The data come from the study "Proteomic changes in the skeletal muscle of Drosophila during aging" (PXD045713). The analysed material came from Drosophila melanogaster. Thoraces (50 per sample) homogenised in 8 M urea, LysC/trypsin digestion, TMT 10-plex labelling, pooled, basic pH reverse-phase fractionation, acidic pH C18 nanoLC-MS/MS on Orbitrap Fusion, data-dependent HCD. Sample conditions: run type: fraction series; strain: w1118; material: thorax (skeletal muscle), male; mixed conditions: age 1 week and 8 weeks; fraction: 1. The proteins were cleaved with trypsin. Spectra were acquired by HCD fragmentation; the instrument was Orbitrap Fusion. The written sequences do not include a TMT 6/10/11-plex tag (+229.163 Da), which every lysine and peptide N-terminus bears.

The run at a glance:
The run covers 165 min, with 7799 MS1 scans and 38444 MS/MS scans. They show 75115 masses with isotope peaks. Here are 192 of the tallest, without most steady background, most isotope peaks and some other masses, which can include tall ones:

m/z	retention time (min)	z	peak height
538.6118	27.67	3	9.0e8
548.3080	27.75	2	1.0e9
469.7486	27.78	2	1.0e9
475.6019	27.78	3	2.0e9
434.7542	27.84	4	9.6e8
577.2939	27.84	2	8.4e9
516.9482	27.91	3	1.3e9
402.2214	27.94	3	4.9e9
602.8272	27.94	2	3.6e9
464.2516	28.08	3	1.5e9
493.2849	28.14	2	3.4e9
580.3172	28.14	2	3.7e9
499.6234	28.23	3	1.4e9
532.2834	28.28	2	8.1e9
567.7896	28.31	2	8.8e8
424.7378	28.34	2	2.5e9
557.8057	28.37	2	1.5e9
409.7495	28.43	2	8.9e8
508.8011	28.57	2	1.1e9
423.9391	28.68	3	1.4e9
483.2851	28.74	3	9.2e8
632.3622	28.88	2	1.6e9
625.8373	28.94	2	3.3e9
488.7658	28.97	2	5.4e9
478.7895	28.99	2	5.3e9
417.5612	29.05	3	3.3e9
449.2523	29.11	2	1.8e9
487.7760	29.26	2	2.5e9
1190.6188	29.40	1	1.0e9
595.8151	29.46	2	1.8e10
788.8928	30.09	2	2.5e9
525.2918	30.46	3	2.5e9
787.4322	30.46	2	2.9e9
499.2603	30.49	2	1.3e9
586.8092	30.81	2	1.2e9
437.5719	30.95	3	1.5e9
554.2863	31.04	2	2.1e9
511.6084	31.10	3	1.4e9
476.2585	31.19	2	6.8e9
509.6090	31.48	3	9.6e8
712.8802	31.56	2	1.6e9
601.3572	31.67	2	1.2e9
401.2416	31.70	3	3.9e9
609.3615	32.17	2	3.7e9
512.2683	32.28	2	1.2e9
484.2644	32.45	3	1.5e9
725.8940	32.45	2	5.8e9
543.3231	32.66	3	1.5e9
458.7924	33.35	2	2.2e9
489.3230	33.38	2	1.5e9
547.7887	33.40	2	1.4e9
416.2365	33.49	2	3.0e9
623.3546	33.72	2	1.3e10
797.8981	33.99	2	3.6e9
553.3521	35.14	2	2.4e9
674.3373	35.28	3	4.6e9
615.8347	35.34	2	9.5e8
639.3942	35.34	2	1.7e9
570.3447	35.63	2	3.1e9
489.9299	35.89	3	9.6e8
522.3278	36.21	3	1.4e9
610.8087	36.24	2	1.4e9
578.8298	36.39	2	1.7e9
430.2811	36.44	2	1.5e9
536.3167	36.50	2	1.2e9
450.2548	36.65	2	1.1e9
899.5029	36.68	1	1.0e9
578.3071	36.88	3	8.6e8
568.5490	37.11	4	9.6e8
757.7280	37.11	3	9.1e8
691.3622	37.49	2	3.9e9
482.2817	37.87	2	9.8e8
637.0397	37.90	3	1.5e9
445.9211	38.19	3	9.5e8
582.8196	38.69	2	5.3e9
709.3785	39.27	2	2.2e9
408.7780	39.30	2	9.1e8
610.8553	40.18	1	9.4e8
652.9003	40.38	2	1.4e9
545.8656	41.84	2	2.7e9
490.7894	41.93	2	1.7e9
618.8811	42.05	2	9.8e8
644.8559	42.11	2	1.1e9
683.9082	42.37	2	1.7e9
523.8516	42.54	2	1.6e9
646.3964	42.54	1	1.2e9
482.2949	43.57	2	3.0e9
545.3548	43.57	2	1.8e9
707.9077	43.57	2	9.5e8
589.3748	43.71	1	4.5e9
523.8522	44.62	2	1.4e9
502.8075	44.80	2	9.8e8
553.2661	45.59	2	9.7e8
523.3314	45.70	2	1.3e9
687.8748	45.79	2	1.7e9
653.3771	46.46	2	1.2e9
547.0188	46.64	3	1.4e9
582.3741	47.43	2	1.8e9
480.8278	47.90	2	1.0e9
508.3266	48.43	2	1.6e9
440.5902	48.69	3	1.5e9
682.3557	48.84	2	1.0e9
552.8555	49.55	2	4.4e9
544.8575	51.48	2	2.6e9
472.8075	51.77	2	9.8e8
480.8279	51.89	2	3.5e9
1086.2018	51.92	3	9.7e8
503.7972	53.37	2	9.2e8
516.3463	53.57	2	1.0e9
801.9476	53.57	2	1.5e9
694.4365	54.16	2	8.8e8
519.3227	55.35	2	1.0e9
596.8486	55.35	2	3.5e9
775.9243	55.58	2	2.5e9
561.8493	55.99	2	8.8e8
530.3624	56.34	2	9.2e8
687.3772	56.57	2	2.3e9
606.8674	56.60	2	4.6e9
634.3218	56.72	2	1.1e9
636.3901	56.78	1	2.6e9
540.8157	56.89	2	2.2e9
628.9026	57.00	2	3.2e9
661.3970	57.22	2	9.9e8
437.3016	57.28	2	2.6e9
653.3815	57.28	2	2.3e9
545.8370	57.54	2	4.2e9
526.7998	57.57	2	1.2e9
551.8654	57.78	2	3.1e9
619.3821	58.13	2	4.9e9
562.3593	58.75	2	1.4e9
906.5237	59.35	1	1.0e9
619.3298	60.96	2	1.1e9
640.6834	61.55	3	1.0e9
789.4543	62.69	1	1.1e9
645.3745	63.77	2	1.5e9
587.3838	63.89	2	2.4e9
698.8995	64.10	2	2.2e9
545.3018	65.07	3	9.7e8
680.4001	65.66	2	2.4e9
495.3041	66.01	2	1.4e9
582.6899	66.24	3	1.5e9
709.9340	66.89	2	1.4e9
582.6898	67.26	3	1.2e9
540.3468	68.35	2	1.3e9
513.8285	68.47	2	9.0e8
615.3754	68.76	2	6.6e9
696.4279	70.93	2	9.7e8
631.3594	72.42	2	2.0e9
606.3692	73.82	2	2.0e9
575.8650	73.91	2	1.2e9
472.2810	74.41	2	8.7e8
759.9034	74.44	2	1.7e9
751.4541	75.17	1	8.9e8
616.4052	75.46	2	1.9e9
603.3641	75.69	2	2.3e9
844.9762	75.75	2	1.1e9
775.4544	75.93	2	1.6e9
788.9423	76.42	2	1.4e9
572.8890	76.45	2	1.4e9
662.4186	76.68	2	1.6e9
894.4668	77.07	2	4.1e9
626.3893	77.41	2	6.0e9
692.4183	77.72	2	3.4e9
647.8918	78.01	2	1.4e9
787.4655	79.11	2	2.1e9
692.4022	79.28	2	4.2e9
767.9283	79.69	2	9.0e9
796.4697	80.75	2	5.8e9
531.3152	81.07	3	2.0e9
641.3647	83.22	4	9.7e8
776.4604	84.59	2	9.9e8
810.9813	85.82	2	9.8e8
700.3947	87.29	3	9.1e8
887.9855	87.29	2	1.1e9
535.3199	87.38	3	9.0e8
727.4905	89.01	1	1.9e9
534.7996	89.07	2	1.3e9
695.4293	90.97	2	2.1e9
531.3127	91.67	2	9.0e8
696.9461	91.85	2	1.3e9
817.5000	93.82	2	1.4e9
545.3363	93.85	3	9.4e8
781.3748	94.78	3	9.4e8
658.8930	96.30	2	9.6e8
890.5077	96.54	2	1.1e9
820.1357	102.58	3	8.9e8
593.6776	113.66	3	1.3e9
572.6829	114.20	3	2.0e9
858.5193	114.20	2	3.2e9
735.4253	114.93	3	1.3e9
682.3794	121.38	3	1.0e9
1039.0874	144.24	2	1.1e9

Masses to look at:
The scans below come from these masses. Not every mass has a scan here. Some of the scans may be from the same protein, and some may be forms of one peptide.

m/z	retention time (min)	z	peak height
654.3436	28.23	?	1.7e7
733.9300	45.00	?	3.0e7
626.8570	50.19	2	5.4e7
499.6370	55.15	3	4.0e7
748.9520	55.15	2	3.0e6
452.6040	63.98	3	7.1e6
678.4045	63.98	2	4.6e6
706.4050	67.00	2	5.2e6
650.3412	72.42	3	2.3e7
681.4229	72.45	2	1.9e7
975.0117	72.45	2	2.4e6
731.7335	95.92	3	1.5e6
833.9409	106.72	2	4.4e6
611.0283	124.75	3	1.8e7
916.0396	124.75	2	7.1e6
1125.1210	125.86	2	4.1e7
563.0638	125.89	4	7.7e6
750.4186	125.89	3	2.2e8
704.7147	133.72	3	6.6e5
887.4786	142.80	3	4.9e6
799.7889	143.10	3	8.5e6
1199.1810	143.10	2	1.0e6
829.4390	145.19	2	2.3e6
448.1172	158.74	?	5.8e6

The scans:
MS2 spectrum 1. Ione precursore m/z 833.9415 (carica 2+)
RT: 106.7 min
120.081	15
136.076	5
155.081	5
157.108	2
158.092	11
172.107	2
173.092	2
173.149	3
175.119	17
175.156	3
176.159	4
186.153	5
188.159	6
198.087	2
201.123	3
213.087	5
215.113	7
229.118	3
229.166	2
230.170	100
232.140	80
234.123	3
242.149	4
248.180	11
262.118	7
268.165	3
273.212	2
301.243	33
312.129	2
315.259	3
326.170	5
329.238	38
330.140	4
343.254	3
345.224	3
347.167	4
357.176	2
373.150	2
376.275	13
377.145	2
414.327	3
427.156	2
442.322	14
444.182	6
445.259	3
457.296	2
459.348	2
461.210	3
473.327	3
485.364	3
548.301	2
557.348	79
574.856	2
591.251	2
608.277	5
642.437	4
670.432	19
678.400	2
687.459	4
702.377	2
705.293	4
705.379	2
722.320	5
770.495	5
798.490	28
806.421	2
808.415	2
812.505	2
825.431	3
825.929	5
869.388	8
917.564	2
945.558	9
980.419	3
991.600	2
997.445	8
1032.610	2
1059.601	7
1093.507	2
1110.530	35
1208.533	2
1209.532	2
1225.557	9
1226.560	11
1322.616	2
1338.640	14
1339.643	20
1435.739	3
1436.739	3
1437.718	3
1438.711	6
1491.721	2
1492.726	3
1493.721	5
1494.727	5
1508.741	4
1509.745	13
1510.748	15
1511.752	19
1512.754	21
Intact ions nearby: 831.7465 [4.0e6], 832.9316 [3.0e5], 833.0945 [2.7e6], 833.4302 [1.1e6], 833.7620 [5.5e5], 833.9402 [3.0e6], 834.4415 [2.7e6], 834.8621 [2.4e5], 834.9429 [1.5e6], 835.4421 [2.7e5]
Matches:
* VLDIQFNFNDGR (confidence 0.99)
Peak labels: 120.081 = F immonium, 157.108 = y1-H2O, 158.092 = y1-NH3, 175.119 = y1, 201.123 = internal-LD-CO, 215.113 = y2-NH3, 229.118 = internal-LD, 230.170 = whole tag, 232.140 = y2, 234.123 = internal-FN-CO, 242.149 = internal-IQ, 262.118 = internal-FN, 301.243 = a1, 329.238 = b1, 330.140 = y3-NH3, 347.167 = y3, 357.176 = internal-DIQ, 377.145 = internal-FND, 414.327 = a2, 442.322 = b2, 444.182 = y4-NH3, 461.210 = y4, 557.348 = b3, 591.251 = y5-NH3, 608.277 = y5, 642.437 = a4, 670.432 = b4, 705.293 = y6-NH3, 722.320 = y6, 770.495 = a5, 798.490 = b5, 825.431 = precursor-NH3²⁺, 825.929 = precursor-NH3²⁺ M+1, 869.388 = y7, 917.564 = a6, 945.558 = b6, 980.419 = y8-NH3, 997.445 = y8, 1059.601 = b7, 1093.507 = y9-NH3, 1110.530 = y9, 1208.533 = y10-NH3, 1209.532 = y10-NH3 M+1, 1225.557 = y10, 1226.560 = y10 M+1, 1338.640 = y11, 1339.643 = y11 M+1, 1435.739 = b10, 1436.739 = b10 M+1

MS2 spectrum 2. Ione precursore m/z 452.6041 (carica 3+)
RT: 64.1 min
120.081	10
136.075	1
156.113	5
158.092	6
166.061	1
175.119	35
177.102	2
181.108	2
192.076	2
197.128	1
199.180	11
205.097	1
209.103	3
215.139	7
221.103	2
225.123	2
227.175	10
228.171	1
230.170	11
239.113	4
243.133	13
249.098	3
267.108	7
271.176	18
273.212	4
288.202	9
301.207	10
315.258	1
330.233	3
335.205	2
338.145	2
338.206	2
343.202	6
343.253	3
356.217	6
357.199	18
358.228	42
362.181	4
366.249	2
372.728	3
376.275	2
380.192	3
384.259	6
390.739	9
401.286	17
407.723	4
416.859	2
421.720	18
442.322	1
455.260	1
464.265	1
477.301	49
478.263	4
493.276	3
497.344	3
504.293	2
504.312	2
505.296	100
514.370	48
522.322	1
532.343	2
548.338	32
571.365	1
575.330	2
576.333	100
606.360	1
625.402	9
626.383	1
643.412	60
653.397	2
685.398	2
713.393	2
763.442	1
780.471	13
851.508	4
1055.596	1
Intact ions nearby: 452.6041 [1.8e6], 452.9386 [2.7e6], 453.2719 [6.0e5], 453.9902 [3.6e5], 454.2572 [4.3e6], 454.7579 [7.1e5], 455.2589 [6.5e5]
Matches:
* AGFAHELLIR (confidence 0.99)
Peak labels: 120.081 = F immonium, 158.092 = y1-NH3, 175.119 = y1, 177.102 = internal-GF-CO, 181.108 = internal-AH-CO, 199.180 = internal-LL-CO, 205.097 = internal-GF, 209.103 = internal-AH, 215.139 = internal-EL-CO, 225.123 = internal-EL-H2O, 227.175 = internal-LL, 230.170 = whole tag, 239.113 = internal-HE-CO, 243.133 = internal-EL, 249.098 = internal-HE-H2O, 267.108 = internal-HE, 271.176 = y2-NH3, 273.212 = a1, 288.202 = y2, 301.207 = b1, 330.233 = a2, 338.145 = internal-AHE, 338.206 = internal-ELL-H2O, 356.217 = internal-ELL, 357.199 = b5²⁺, 358.228 = b2, 362.181 = internal-HEL-H2O, 380.192 = internal-HEL, 384.259 = y3-NH3, 390.739 = y6²⁺, 401.286 = y3, 421.720 = b6²⁺, 477.301 = a3, 478.263 = b7²⁺, 493.276 = internal-HELL, 497.344 = y4-NH3, 505.296 = b3, 514.370 = y4, 548.338 = a4, 576.333 = b4, 625.402 = y5-H2O, 626.383 = y5-NH3, 643.412 = y5, 685.398 = a5, 713.393 = b5, 763.442 = y6-NH3, 780.471 = y6, 851.508 = y7, 1055.596 = y9

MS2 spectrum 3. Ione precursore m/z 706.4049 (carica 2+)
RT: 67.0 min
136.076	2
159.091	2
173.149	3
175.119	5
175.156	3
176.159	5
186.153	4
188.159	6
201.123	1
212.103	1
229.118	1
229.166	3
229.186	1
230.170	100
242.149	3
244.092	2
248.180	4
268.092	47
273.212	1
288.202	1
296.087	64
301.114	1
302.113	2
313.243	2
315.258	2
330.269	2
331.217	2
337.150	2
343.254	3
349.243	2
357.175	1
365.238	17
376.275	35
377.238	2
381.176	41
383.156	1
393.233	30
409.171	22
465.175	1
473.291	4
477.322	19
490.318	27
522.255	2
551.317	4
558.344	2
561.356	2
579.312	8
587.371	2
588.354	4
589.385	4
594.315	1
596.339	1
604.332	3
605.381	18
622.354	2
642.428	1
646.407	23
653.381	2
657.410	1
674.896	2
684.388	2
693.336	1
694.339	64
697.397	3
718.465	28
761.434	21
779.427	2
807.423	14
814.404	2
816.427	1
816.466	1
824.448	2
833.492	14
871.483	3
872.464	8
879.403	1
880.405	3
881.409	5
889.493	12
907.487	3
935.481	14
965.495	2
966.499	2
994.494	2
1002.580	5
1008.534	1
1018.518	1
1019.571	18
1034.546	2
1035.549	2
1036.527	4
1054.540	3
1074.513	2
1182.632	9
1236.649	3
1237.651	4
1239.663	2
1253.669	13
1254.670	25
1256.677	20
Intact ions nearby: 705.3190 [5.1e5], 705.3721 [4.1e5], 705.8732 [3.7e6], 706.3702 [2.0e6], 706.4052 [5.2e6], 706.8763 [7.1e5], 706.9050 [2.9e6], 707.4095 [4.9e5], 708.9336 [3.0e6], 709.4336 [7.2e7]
Matches:
* YWDIQTK (confidence 0.99)
Peak labels: 136.076 = Y immonium, 159.091 = W immonium, 230.170 = whole tag, 357.175 = internal-DIQ, 365.238 = a1, 376.275 = y1, 393.233 = b1, 477.322 = y2, 551.317 = a2, 579.312 = b2, 587.371 = y3-H2O, 588.354 = y3-NH3, 605.381 = y3, 694.339 = b3, 697.397 = precursor-H2O²⁺, 718.465 = y4, 779.427 = a4, 807.423 = b4, 816.466 = y5-NH3, 833.492 = y5, 907.487 = a5, 935.481 = b5, 1008.534 = a6, 1018.518 = b6-H2O, 1019.571 = y6, 1036.527 = b6

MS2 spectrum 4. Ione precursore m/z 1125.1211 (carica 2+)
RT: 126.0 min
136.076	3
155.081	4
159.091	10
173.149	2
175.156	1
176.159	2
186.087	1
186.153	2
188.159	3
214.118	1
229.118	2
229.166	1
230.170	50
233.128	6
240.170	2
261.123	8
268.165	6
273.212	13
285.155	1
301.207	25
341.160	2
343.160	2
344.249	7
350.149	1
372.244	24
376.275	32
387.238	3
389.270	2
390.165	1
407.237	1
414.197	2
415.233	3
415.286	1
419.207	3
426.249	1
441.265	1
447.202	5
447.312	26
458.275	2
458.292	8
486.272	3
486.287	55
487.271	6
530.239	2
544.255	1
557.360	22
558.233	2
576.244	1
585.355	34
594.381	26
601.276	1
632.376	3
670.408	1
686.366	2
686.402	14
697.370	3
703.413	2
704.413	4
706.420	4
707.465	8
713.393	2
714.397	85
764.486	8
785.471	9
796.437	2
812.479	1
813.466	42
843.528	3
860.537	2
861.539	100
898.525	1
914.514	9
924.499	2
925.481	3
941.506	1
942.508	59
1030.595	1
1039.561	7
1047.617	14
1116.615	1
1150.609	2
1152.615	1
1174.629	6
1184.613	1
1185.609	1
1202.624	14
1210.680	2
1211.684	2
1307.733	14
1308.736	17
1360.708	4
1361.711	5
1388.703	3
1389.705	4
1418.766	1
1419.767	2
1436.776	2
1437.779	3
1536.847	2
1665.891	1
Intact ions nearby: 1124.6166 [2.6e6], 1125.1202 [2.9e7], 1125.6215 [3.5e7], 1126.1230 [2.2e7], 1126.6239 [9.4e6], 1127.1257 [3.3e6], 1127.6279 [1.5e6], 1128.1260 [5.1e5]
Matches:
* AANVEVEPYWPGLFAK (confidence 0.99)
Peak labels: 136.076 = Y immonium, 155.081 = internal-PG, 159.091 = W immonium, 186.087 = internal-AN, 214.118 = internal-NV, 229.118 = internal-VE, 230.170 = whole tag, 233.128 = internal-PY-CO, 261.123 = internal-PY, 268.165 = internal-PGL, 273.212 = a1, 285.155 = internal-ANV, 301.207 = b1, 341.160 = internal-WPG, 343.160 = internal-NVE, 344.249 = a2, 350.149 = internal-YW, 372.244 = b2, 376.275 = y1, 390.165 = internal-EPY, 414.197 = internal-ANVE, 415.233 = internal-PGLF, 447.202 = internal-PYW, 447.312 = y2, 458.292 = a3, 486.272 = internal-PGLFA, 486.287 = b3, 544.255 = internal-PYWP, 557.360 = a4, 576.244 = internal-EPYW, 585.355 = b4, 594.381 = y3, 601.276 = internal-PYWPG, 686.402 = a5, 697.370 = b5-NH3, 707.465 = y4, 714.397 = b5, 764.486 = y5, 785.471 = a6, 796.437 = b6-NH3, 813.466 = b6, 861.539 = y6, 914.514 = a7, 924.499 = b7-H2O, 925.481 = b7-NH3, 942.508 = b7, 1030.595 = y7-NH3, 1039.561 = b8, 1047.617 = y7, 1116.615 = precursor-NH3²⁺, 1174.629 = a9, 1184.613 = b9-H2O, 1185.609 = b9-H2O M+1, 1202.624 = b9, 1210.680 = y8, 1211.684 = y8 M+1, 1307.733 = y9, 1308.736 = y9 M+1, 1360.708 = a10, 1361.711 = a10 M+1, 1388.703 = b10, 1389.705 = b10 M+1, 1418.766 = y10-H2O, 1419.767 = y10-H2O M+1, 1436.776 = y10, 1437.779 = y10 M+1

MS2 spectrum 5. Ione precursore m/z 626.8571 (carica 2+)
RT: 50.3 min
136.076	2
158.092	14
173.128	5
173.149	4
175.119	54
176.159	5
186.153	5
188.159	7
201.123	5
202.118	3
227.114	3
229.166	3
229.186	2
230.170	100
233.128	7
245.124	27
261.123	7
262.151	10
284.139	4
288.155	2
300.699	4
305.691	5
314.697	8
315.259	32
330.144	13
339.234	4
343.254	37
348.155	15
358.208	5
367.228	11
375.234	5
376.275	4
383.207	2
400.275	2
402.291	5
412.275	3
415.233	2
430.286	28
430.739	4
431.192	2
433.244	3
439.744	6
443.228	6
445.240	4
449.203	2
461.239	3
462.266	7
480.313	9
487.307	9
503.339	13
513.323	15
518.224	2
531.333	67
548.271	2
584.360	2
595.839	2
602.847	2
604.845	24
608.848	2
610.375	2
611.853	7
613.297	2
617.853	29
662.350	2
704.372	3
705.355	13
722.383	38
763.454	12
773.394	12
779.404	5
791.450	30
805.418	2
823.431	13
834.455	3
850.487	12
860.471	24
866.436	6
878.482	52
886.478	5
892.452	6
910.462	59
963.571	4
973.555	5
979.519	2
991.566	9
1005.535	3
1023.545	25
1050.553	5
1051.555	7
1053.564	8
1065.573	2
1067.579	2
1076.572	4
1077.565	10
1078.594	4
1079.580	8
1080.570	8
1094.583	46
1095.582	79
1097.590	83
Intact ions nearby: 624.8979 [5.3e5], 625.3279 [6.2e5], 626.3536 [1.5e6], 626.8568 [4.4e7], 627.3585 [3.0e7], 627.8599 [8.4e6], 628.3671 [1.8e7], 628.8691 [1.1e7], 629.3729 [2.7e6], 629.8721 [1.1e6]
Matches:
* LSTPYSISR (confidence 0.99)
Peak labels: 136.076 = Y immonium, 158.092 = y1-NH3, 173.128 = internal-SI-CO, 175.119 = y1, 201.123 = internal-SI, 230.170 = whole tag, 233.128 = internal-PY-CO, 245.124 = y2-NH3, 261.123 = internal-PY, 262.151 = y2, 288.155 = internal-SIS, 315.259 = a1, 330.144 = internal-PYS-H2O, 343.254 = b1, 348.155 = internal-PYS, 358.208 = y3-NH3, 375.234 = y3, 402.291 = a2, 412.275 = b2-H2O, 430.286 = b2, 445.240 = y4-NH3, 449.203 = internal-STPY, 461.239 = internal-PYSI, 462.266 = y4, 503.339 = a3, 513.323 = b3-H2O, 531.333 = b3, 548.271 = internal-PYSIS, 610.375 = b4-H2O, 617.853 = precursor-H2O²⁺, 704.372 = y6-H2O, 705.355 = y6-NH3, 722.383 = y6, 763.454 = a5, 791.450 = b5, 805.418 = y7-H2O, 823.431 = y7, 850.487 = a6, 860.471 = b6-H2O, 878.482 = b6, 892.452 = y8-H2O, 910.462 = y8, 963.571 = a7, 973.555 = b7-H2O, 991.566 = b7, 1078.594 = b8

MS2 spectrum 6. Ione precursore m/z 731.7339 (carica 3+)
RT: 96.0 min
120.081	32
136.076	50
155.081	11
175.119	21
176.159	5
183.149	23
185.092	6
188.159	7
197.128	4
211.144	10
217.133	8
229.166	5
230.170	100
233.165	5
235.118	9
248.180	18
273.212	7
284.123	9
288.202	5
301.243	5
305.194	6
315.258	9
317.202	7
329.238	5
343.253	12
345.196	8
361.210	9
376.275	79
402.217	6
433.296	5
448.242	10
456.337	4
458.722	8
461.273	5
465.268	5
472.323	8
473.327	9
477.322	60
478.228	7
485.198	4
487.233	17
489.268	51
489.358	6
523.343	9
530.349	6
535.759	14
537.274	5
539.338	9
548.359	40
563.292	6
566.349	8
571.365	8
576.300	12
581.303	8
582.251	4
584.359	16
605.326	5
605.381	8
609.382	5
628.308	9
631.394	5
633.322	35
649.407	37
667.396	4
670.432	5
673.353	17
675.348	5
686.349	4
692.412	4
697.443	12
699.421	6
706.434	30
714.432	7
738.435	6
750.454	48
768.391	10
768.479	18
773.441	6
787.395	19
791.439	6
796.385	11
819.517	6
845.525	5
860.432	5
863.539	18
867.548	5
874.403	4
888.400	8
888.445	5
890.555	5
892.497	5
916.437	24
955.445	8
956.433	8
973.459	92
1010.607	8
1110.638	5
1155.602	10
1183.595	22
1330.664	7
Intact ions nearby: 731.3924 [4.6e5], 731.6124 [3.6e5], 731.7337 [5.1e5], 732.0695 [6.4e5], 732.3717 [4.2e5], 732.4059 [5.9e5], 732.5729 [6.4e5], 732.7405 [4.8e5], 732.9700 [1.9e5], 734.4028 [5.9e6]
Matches:
* MQPSNEGPLFLTTATK (confidence 0.99)
Peak labels: 120.081 = F immonium, 155.081 = internal-GP, 183.149 = internal-PL-CO, 185.092 = internal-PS, 211.144 = internal-PL, 230.170 = whole tag, 284.123 = internal-EGP, 361.210 = b1, 376.275 = y1, 461.273 = a2, 477.322 = y2, 485.198 = internal-PSNEG, 489.268 = b2, 530.349 = y3-H2O, 548.359 = y3, 582.251 = internal-PSNEGP, 631.394 = y4-H2O, 649.407 = y4, 673.353 = b4, 750.454 = y5, 787.395 = b5, 845.525 = y6-H2O, 863.539 = y6, 888.445 = a6, 916.437 = b6, 955.445 = b7-H2O, 956.433 = b7-NH3, 973.459 = b7, 1010.607 = y7, 1155.602 = a9, 1183.595 = b9, 1330.664 = b10

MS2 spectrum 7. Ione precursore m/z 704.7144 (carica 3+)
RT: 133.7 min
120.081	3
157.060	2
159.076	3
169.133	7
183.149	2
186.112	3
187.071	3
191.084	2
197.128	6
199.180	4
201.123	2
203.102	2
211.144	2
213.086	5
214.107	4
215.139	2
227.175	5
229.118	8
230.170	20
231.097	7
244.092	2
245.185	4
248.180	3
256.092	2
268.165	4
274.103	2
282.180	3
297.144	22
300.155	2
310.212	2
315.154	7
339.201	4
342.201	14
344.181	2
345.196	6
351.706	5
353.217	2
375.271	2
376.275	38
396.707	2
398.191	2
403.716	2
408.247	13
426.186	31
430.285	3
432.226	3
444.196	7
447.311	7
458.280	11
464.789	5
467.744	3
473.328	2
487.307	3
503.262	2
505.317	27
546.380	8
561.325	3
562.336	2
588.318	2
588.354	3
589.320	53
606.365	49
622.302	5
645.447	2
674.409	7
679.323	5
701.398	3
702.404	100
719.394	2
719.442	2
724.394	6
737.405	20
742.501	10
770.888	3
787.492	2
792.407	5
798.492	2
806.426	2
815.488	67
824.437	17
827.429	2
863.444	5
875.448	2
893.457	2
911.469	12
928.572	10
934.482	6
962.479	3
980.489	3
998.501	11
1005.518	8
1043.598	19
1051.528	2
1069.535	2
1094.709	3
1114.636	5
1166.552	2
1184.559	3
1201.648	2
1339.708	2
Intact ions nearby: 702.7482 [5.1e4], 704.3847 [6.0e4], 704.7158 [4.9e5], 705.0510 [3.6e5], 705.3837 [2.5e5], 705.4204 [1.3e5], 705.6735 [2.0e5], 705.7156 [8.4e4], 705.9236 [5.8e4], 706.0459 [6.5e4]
Matches:
* DIMILLDASSSMTEK (confidence 0.99)
Peak labels: 159.076 = internal-AS, 187.071 = internal-DA, 199.180 = internal-IL-CO, 201.123 = internal-LD-CO, 203.102 = internal-TE-CO, 213.086 = internal-TE-H2O, 227.175 = internal-IL, 229.118 = internal-LD, 230.170 = whole tag, 231.097 = internal-TE, 256.092 = internal-DAS-H2O, 274.103 = internal-DAS, 300.155 = internal-LDA, 342.201 = internal-LLD, 345.196 = b1, 376.275 = y1, 403.716 = y5-H2O²⁺, 430.285 = a2, 458.280 = b2, 487.307 = y2-H2O, 505.317 = y2, 561.325 = a3, 588.354 = y3-H2O, 589.320 = b3, 606.365 = y3, 674.409 = a4, 702.404 = b4, 719.394 = y4-H2O, 737.405 = y4, 787.492 = a5, 806.426 = y5-H2O, 815.488 = b5, 824.437 = y5, 893.457 = y6-H2O, 911.469 = y6, 928.572 = b6, 980.489 = y7-H2O, 998.501 = y7, 1043.598 = b7, 1051.528 = y8-H2O, 1069.535 = y8, 1114.636 = b8, 1166.552 = y9-H2O, 1184.559 = y9

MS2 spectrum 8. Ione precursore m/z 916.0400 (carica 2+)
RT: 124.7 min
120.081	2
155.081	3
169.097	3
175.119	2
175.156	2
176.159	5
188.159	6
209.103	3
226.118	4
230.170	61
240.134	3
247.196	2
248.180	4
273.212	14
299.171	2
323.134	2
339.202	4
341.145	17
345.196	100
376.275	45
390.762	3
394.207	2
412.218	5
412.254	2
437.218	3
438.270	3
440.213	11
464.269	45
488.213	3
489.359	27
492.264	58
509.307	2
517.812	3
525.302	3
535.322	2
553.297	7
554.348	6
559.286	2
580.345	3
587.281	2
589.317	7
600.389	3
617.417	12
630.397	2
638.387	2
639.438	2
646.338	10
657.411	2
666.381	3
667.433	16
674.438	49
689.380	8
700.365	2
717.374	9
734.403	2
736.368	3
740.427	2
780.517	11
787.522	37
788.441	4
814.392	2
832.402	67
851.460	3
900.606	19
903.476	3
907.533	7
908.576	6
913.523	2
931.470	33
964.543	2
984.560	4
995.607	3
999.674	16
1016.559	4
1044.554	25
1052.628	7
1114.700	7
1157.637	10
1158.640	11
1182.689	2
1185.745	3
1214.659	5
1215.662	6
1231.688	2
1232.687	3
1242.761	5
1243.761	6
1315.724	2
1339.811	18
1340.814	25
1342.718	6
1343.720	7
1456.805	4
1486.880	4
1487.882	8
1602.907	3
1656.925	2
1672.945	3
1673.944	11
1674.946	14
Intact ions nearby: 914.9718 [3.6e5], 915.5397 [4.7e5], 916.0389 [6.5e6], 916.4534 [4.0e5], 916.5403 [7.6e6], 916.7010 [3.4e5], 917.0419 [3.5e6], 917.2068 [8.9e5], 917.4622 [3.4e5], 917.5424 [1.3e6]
Matches:
* DFPGADVILGQLK (confidence 0.99)
Peak labels: 120.081 = F immonium, 155.081 = internal-PG, 226.118 = internal-PGA, 230.170 = whole tag, 299.171 = internal-LGQ, 341.145 = internal-PGAD, 345.196 = b1, 376.275 = y1, 412.254 = internal-ILGQ, 440.213 = internal-PGADV, 464.269 = a2, 489.359 = y2, 492.264 = b2, 553.297 = internal-PGADVI, 589.317 = b3, 600.389 = y3-NH3, 617.417 = y3, 646.338 = b4, 657.411 = y4-NH3, 674.438 = y4, 689.380 = a5, 717.374 = b5, 787.522 = y5, 814.392 = b6-H2O, 832.402 = b6, 900.606 = y6, 903.476 = a7, 907.533 = precursor-NH3²⁺, 931.470 = b7, 999.674 = y7, 1016.559 = a8, 1044.554 = b8, 1114.700 = y8, 1157.637 = b9, 1158.640 = b9 M+1, 1185.745 = y9, 1214.659 = b10, 1215.662 = b10 M+1, 1242.761 = y10, 1243.761 = y10 M+1, 1339.811 = y11, 1340.814 = y11 M+1, 1342.718 = b11, 1343.720 = b11 M+1, 1486.880 = y12

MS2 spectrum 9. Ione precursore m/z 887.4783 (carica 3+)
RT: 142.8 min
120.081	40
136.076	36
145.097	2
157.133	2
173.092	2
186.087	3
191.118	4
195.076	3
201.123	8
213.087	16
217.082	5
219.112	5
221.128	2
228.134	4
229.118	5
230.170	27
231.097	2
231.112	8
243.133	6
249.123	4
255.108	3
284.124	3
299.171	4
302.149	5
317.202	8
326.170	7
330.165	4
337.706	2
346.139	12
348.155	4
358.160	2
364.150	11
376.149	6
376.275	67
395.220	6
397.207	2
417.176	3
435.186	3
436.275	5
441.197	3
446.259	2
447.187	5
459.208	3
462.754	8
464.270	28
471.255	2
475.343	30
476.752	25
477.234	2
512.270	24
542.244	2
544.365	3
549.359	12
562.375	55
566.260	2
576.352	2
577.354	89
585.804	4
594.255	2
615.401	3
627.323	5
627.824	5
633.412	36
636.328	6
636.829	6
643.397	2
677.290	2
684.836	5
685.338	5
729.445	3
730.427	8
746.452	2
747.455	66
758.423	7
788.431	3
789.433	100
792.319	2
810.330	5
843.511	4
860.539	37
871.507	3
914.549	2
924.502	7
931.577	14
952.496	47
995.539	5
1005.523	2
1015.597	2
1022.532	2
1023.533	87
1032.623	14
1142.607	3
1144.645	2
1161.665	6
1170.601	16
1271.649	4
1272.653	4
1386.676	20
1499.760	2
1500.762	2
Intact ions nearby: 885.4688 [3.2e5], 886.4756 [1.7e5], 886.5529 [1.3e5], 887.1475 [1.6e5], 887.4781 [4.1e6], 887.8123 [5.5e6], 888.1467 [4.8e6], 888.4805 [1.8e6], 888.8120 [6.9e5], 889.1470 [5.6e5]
Matches:
* SFLPDYAFTDLETAINASVK (confidence 0.99)
Peak labels: 120.081 = F immonium, 136.076 = Y immonium, 145.097 = internal-TA-CO, 173.092 = internal-TA, 186.087 = internal-NA, 191.118 = internal-AF-CO, 201.123 = internal-DL-CO, 213.087 = internal-PD, 217.082 = internal-TD, 219.112 = internal-AF, 221.128 = internal-FT-CO, 228.134 = internal-IN, 229.118 = internal-DL, 230.170 = whole tag, 231.097 = internal-ET, 231.112 = internal-FT-H2O, 243.133 = internal-LE, 249.123 = internal-FT, 299.171 = internal-AIN, 317.202 = b1, 326.170 = internal-LPD, 330.165 = internal-TDL, 346.139 = internal-FTD-H2O, 358.160 = internal-DLE, 364.150 = internal-FTD, 376.149 = internal-PDY, 376.275 = y1, 435.186 = internal-AFTD, 436.275 = a2, 446.259 = b2-H2O, 447.187 = internal-PDYA, 459.208 = internal-TDLE, 464.270 = b2, 475.343 = y2, 477.234 = internal-FTDL, 544.365 = y3-H2O, 549.359 = a3, 562.375 = y3, 577.354 = b3, 594.255 = internal-PDYAF, 615.401 = y4-H2O, 633.412 = y4, 729.445 = y5-H2O, 730.427 = y5-NH3, 747.455 = y5, 789.433 = b5, 843.511 = y6-NH3, 860.539 = y6, 914.549 = y7-NH3, 924.502 = a6, 931.577 = y7, 952.496 = b6, 995.539 = a7, 1005.523 = b7-H2O, 1015.597 = y8-NH3, 1023.533 = b7, 1032.623 = y8, 1142.607 = a8, 1144.645 = y9-NH3, 1161.665 = y9, 1170.601 = b8, 1271.649 = b9, 1272.653 = b9 M+1, 1386.676 = b10, 1499.760 = b11, 1500.762 = b11 M+1

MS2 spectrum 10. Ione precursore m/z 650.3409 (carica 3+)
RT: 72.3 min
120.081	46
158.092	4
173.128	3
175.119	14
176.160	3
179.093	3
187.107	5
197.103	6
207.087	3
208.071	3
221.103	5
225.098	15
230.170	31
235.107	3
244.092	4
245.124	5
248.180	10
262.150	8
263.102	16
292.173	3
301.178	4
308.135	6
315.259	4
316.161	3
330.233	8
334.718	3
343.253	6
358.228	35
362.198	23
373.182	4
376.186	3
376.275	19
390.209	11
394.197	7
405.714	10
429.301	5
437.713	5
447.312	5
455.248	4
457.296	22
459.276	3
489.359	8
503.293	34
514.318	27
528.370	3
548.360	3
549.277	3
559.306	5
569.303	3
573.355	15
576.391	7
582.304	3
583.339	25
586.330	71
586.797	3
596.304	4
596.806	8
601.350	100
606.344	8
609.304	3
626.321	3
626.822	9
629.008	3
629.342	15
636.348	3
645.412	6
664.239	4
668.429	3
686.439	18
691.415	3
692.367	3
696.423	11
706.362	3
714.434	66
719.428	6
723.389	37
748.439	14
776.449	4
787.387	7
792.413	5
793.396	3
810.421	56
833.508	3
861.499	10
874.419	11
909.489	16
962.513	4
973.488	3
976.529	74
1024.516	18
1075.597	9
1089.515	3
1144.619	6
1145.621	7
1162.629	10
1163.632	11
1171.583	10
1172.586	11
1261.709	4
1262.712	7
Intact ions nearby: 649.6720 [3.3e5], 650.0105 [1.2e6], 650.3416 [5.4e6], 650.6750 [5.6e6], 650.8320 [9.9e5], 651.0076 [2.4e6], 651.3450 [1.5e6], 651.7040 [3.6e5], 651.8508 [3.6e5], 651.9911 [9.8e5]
Matches:
* QVGSIFDVSHM(ox)LQSR (confidence 0.99)
Peak labels: 120.081 = F immonium, 158.092 = y1-NH3, 175.119 = y1, 187.107 = internal-VS, 197.103 = internal-SH-CO, 207.087 = internal-SH-H2O, 225.098 = internal-SH, 230.170 = whole tag, 235.107 = internal-FD-CO, 245.124 = y2-NH3, 262.150 = y2, 263.102 = internal-FD, 330.233 = a1, 358.228 = b1, 362.198 = y6-CH4SO²⁺, 373.182 = y3-NH3, 376.186 = internal-IFD, 390.209 = y3, 394.197 = y6²⁺, 405.714 = y7-CH4SO²⁺, 429.301 = a2, 437.713 = y7²⁺, 457.296 = b2, 503.293 = y4, 514.318 = b3, 573.355 = a4, 583.339 = b4-H2O, 586.330 = y5-CH4SO, 601.350 = b4, 629.008 = precursor-CH4SO³⁺, 686.439 = a5, 696.423 = b5-H2O, 714.434 = b5, 723.389 = y6-CH4SO, 787.387 = y6, 810.421 = y7-CH4SO, 833.508 = a6, 861.499 = b6, 874.419 = y7, 909.489 = y8-CH4SO, 973.488 = y8, 976.529 = b7, 1024.516 = y9-CH4SO, 1075.597 = b8, 1144.619 = b9-H2O, 1145.621 = b9-H2O M+1, 1162.629 = b9, 1163.632 = b9 M+1, 1171.583 = y10-CH4SO, 1172.586 = y10-CH4SO M+1

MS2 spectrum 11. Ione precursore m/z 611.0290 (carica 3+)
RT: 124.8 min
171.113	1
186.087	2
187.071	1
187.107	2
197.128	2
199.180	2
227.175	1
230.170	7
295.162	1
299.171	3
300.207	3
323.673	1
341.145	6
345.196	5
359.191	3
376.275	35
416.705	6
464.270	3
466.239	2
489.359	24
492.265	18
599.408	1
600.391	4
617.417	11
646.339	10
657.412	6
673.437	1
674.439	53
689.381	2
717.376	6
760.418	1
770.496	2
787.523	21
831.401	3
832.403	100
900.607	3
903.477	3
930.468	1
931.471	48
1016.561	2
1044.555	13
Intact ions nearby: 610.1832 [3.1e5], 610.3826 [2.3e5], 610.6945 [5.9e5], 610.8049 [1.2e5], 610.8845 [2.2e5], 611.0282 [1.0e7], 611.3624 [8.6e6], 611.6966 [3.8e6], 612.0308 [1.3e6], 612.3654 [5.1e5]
Same neutral mass as scan 8, at another charge and at about the same time. Recurring here: scan 8's b7, b8, y1, y2, y3, y4, y5 and y6.
Matches:
* DFPGADVILGQLK (confidence 0.99)
Peak labels: 171.113 = internal-LG, 186.087 = internal-GQ, 187.071 = internal-AD, 199.180 = internal-IL-CO, 227.175 = internal-IL, 230.170 = whole tag, 299.171 = internal-LGQ, 341.145 = internal-PGAD, 345.196 = b1, 376.275 = y1, 464.270 = a2, 489.359 = y2, 492.265 = b2, 599.408 = y3-H2O, 600.391 = y3-NH3, 617.417 = y3, 646.339 = b4, 657.412 = y4-NH3, 674.439 = y4, 689.381 = a5, 717.376 = b5, 770.496 = y5-NH3, 787.523 = y5, 832.403 = b6, 900.607 = y6, 903.477 = a7, 931.471 = b7, 1016.561 = a8, 1044.555 = b8

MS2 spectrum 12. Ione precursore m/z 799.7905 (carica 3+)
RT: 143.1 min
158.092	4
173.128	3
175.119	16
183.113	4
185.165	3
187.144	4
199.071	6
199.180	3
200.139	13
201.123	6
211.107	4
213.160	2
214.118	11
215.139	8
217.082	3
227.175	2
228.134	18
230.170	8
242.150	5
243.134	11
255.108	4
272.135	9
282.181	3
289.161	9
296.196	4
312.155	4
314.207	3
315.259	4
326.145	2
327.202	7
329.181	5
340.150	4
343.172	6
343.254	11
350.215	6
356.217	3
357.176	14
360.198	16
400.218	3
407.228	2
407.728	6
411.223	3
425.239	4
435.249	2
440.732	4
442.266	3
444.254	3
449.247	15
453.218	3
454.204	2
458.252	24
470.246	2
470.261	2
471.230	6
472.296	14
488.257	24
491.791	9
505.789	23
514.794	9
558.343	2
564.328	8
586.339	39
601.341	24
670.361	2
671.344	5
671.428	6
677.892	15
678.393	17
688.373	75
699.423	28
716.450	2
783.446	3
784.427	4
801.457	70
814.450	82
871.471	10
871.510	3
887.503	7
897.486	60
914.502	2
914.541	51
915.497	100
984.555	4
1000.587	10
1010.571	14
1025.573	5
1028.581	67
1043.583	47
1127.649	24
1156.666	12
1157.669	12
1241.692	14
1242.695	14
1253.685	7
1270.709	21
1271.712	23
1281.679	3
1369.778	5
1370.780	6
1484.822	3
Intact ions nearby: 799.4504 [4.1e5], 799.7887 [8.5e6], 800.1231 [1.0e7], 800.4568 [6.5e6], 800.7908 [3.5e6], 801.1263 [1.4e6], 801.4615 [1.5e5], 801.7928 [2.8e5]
Matches:
* IENLDTLVNLEILSLQANR (confidence 0.99)
Peak labels: 158.092 = y1-NH3, 173.128 = internal-LS-CO, 175.119 = y1, 183.113 = internal-LS-H2O, 185.165 = internal-LV-CO, 187.144 = internal-TL-CO, 199.071 = internal-DT-H2O, 199.180 = internal-IL-CO, 200.139 = internal-NL-CO, 201.123 = internal-LS, 213.160 = internal-LV, 214.118 = internal-VN, 215.139 = internal-TL, 217.082 = internal-DT, 227.175 = internal-IL, 228.134 = internal-NL, 230.170 = whole tag, 242.150 = internal-LQ, 243.134 = internal-LE, 272.135 = y2-NH3, 289.161 = y2, 296.196 = internal-TLV-H2O, 314.207 = internal-TLV, 315.259 = a1, 327.202 = internal-LVN, 329.181 = internal-SLQ, 343.172 = y3-NH3, 343.254 = b1, 356.217 = internal-LEI, 357.176 = internal-ENL, 360.198 = y3, 400.218 = internal-SLQA, 442.266 = internal-LSLQ, 470.246 = y4-H2O, 470.261 = internal-NLEI, 471.230 = y4-NH3, 472.296 = b2, 488.257 = y4, 558.343 = a3, 586.339 = b3, 601.341 = y5, 670.361 = y6-H2O, 671.344 = y6-NH3, 671.428 = a4, 688.373 = y6, 699.423 = b4, 783.446 = y7-H2O, 784.427 = y7-NH3, 801.457 = y7, 814.450 = b5, 887.503 = a6, 897.486 = b6-H2O, 914.541 = y8, 915.497 = b6, 1000.587 = a7, 1010.571 = b7-H2O, 1025.573 = y9-H2O, 1028.581 = b7, 1043.583 = y9, 1127.649 = b8, 1156.666 = y10, 1157.669 = y10 M+1, 1241.692 = b9, 1242.695 = b9 M+1, 1253.685 = y11-NH3, 1270.709 = y11, 1271.712 = y11 M+1, 1369.778 = y12, 1370.780 = y12 M+1

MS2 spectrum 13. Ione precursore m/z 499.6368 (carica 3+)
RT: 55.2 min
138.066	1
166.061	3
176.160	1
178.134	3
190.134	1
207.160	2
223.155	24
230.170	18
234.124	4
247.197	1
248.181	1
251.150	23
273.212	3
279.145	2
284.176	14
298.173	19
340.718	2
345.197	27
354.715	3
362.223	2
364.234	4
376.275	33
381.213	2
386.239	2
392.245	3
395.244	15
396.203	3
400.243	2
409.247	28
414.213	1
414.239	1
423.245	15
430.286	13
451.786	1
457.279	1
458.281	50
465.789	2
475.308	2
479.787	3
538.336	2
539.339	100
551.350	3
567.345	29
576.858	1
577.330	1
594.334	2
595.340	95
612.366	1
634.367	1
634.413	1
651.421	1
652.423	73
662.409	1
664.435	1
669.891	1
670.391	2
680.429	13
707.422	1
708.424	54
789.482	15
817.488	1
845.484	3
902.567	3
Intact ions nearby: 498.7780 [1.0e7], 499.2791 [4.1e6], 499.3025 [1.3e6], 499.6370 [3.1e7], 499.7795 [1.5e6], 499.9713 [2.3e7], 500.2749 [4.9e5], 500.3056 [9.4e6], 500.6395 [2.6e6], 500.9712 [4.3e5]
Matches:
* DLHLHLYK (confidence 0.99)
Peak labels: 223.155 = internal-LH-CO, 230.170 = whole tag, 251.150 = internal-LH, 298.173 = b3²⁺, 345.197 = b1, 354.715 = b4²⁺, 364.234 = internal-LHL, 376.275 = y1, 395.244 = y4²⁺, 414.213 = internal-HLY, 414.239 = b5-H2O²⁺, 423.245 = b5²⁺, 430.286 = a2, 451.786 = y5²⁺, 458.281 = b2, 479.787 = b6²⁺, 539.339 = y2, 567.345 = a3, 576.858 = y7²⁺, 577.330 = b3-H2O, 595.340 = b3, 634.413 = y3-H2O, 652.423 = y3, 680.429 = a4, 708.424 = b4, 789.482 = y4, 817.488 = a5, 845.484 = b5, 902.567 = y5

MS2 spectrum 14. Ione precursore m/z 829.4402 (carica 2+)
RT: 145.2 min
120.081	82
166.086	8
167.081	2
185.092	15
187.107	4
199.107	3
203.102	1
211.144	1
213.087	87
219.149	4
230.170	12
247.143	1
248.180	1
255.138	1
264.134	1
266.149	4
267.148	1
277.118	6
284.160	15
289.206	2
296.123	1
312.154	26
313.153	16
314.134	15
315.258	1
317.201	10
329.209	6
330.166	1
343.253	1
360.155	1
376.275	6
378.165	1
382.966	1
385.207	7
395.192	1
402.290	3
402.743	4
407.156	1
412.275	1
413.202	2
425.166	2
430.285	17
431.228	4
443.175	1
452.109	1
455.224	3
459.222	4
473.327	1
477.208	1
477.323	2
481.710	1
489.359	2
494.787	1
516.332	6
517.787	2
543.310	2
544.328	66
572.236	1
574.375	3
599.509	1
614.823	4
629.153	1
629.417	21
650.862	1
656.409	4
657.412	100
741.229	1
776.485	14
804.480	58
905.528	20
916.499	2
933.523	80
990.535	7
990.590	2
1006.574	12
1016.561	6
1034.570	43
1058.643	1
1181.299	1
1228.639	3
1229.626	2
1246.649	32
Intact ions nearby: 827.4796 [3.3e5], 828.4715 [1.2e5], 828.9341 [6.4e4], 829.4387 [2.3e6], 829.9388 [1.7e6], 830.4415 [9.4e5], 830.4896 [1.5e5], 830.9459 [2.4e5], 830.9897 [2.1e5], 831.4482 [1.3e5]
Matches:
* SLNLFETPDVFF (confidence 0.98)
Peak labels: 120.081 = F immonium, 166.086 = y1, 185.092 = internal-PD-CO, 199.107 = internal-TP, 213.087 = internal-PD, 219.149 = internal-VF-CO, 230.170 = whole tag, 247.143 = internal-VF, 277.118 = internal-FE, 289.206 = a1, 296.123 = internal-TPD-H2O, 312.154 = internal-PDV, 313.153 = y2, 314.134 = internal-TPD, 317.201 = b1, 360.155 = internal-FET-H2O, 378.165 = internal-FET, 402.290 = a2, 412.275 = b2-H2O, 413.202 = internal-TPDV, 430.285 = b2, 443.175 = internal-ETPD, 459.222 = internal-PDVF, 516.332 = a3, 544.328 = b3, 629.417 = a4, 657.412 = b4, 776.485 = a5, 804.480 = b5, 905.528 = a6, 916.499 = b6-NH3, 933.523 = b6, 1006.574 = a7, 1016.561 = b7-H2O, 1034.570 = b7, 1228.639 = b9-H2O, 1229.626 = b9-NH3, 1246.649 = b9

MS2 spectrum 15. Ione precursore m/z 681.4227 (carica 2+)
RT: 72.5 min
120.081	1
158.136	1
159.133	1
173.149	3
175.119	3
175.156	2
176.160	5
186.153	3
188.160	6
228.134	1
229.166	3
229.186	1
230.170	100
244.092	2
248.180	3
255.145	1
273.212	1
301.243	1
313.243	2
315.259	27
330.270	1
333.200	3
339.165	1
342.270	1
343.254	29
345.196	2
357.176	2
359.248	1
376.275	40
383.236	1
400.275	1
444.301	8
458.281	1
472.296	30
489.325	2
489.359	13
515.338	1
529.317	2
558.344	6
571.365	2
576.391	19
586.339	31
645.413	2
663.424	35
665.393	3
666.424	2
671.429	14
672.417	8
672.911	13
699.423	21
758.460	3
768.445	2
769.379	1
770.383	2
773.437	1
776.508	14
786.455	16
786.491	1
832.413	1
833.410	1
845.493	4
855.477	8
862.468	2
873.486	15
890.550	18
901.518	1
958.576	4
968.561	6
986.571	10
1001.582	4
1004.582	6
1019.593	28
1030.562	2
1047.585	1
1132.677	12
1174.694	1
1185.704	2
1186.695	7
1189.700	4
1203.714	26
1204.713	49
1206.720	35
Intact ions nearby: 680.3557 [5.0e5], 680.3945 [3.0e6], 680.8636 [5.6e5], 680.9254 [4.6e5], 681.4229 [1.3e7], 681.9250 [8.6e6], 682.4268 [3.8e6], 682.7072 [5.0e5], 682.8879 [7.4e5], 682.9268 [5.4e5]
Matches:
* IENLSSLK (confidence 0.99)
Peak labels: 228.134 = internal-NL, 230.170 = whole tag, 244.092 = internal-EN, 315.259 = a1, 339.165 = internal-ENL-H2O, 343.254 = b1, 357.176 = internal-ENL, 359.248 = y1-NH3, 376.275 = y1, 444.301 = a2, 472.296 = b2, 489.359 = y2, 558.344 = a3, 576.391 = y3, 586.339 = b3, 645.413 = y4-H2O, 663.424 = y4, 671.429 = a4, 672.417 = precursor-H2O²⁺, 672.911 = precursor-NH3²⁺, 699.423 = b4, 758.460 = a5, 768.445 = b5-H2O, 776.508 = y5, 786.455 = b5, 845.493 = a6, 855.477 = b6-H2O, 873.486 = b6, 890.550 = y6, 958.576 = a7, 968.561 = b7-H2O, 986.571 = b7, 1001.582 = y7-H2O, 1019.593 = y7

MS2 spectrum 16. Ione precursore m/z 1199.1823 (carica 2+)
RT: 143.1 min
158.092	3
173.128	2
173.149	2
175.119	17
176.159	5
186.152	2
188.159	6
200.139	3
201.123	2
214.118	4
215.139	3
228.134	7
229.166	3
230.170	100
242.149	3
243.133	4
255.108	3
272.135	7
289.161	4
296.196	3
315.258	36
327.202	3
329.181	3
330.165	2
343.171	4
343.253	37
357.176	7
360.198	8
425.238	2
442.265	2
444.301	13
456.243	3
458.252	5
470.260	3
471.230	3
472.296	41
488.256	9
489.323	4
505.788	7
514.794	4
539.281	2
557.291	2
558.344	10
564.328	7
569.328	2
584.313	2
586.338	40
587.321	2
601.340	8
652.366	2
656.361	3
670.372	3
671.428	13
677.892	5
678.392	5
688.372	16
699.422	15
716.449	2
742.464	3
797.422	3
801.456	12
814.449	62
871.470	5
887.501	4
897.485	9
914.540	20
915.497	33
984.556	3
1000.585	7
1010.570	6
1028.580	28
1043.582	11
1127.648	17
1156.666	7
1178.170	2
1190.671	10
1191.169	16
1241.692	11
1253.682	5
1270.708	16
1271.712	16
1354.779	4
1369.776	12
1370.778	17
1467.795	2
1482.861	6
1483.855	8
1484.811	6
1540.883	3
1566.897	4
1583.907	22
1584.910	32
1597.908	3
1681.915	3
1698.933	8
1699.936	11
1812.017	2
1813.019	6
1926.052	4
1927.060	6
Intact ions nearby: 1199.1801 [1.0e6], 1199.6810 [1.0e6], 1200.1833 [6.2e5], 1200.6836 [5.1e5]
Same neutral mass as scan 12, at another charge and at about the same time. Recurring here: that scan's y5, y6, y7, y8, y9, y10, y11 and y12.
Matches:
* IENLDTLVNLEILSLQANR (confidence 0.99)
Peak labels: 158.092 = y1-NH3, 173.128 = internal-LS-CO, 175.119 = y1, 200.139 = internal-NL-CO, 201.123 = internal-LS, 214.118 = internal-VN, 215.139 = internal-TL, 228.134 = internal-NL, 230.170 = whole tag, 242.149 = internal-LQ, 243.133 = internal-LE, 272.135 = y2-NH3, 289.161 = y2, 315.258 = a1, 327.202 = internal-LVN, 329.181 = internal-SLQ, 330.165 = internal-LDT, 343.171 = y3-NH3, 343.253 = b1, 357.176 = internal-ENL, 360.198 = y3, 442.265 = internal-LSLQ, 444.301 = a2, 456.243 = internal-VNLE, 470.260 = internal-NLEI, 471.230 = y4-NH3, 472.296 = b2, 488.256 = y4, 558.344 = a3, 584.313 = y5-NH3, 586.338 = b3, 601.340 = y5, 671.428 = a4, 688.372 = y6, 699.422 = b4, 797.422 = b5-NH3, 801.456 = y7, 814.449 = b5, 887.501 = a6, 897.485 = b6-H2O, 914.540 = y8, 915.497 = b6, 1000.585 = a7, 1010.570 = b7-H2O, 1028.580 = b7, 1043.582 = y9, 1127.648 = b8, 1156.666 = y10, 1190.671 = precursor-NH3²⁺, 1191.169 = precursor-NH3²⁺ M+1, 1241.692 = b9, 1253.682 = y11-NH3, 1270.708 = y11, 1271.712 = y11 M+1, 1354.779 = b10, 1369.776 = y12, 1370.778 = y12 M+1, 1482.861 = y13, 1483.855 = y13 M+1, 1583.907 = y14, 1584.910 = y14 M+1, 1681.915 = y15-NH3, 1698.933 = y15, 1699.936 = y15 M+1, 1812.017 = y16, 1926.052 = y17, 1927.060 = y17 M+1

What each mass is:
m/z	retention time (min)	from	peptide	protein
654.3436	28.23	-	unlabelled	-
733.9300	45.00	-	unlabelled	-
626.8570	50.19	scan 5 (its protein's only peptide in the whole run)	LSTPYSISR	Dolichyl-diphosphooligosaccharide--protein glycosyltransferase subunit 1 (R9S0M5) (rests on one peptide)
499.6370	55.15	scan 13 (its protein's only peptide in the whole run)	DLHLHLYK	Fit1 (rests on one peptide)
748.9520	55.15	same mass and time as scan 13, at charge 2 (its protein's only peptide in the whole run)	DLHLHLYK	Fit1 (rests on one peptide)
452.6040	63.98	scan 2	AGFAHELLIR	retm
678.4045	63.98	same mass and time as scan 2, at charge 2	AGFAHELLIR	retm
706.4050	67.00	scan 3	YWDIQTK	FI20169p1 (Q9VJ63)
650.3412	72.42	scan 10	QVGSIFDVSHM(ox)LQSR	Gcst
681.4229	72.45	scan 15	IENLSSLK	sds22
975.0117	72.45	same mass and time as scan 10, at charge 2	QVGSIFDVSHM(ox)LQSR	Gcst
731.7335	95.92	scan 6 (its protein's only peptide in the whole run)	MQPSNEGPLFLTTATK	Mul1 (rests on one peptide)
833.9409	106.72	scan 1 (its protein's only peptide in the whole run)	VLDIQFNFNDGR	vig (rests on one peptide)
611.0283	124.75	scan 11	DFPGADVILGQLK	Gcst
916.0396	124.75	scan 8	DFPGADVILGQLK	Gcst
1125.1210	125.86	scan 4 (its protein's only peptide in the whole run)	AANVEVEPYWPGLFAK	RpLP1 (rests on one peptide)
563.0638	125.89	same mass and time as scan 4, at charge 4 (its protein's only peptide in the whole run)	AANVEVEPYWPGLFAK	RpLP1 (rests on one peptide)
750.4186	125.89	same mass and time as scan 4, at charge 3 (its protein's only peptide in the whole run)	AANVEVEPYWPGLFAK	RpLP1 (rests on one peptide)
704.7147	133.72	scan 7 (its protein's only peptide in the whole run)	DIMILLDASSSMTEK	stol (rests on one peptide)
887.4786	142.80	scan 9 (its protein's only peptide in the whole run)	SFLPDYAFTDLETAINASVK	Gmer (rests on one peptide)
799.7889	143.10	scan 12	IENLDTLVNLEILSLQANR	sds22
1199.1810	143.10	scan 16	IENLDTLVNLEILSLQANR	sds22
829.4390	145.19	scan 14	SLNLFETPDVFF	retm
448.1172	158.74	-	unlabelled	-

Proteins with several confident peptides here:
- Scans 2 and 14: 2 peptides of Protein real-time (retm, M9PB50). These scans cover residues 523-532 and 696-707 of its 707 residues.
- Scans 8, 10 and 11: 2 peptides of Aminomethyltransferase (Gcst, Q5BII9). These scans cover residues 71-85 and 303-315 of its 409 residues.
- Scans 12, 15 and 16: 2 peptides of Dynein axonemal assembly factor 1 homolog (sds22, Q9U3W5). These scans cover residues 76-83 and 186-204 of its 326 residues.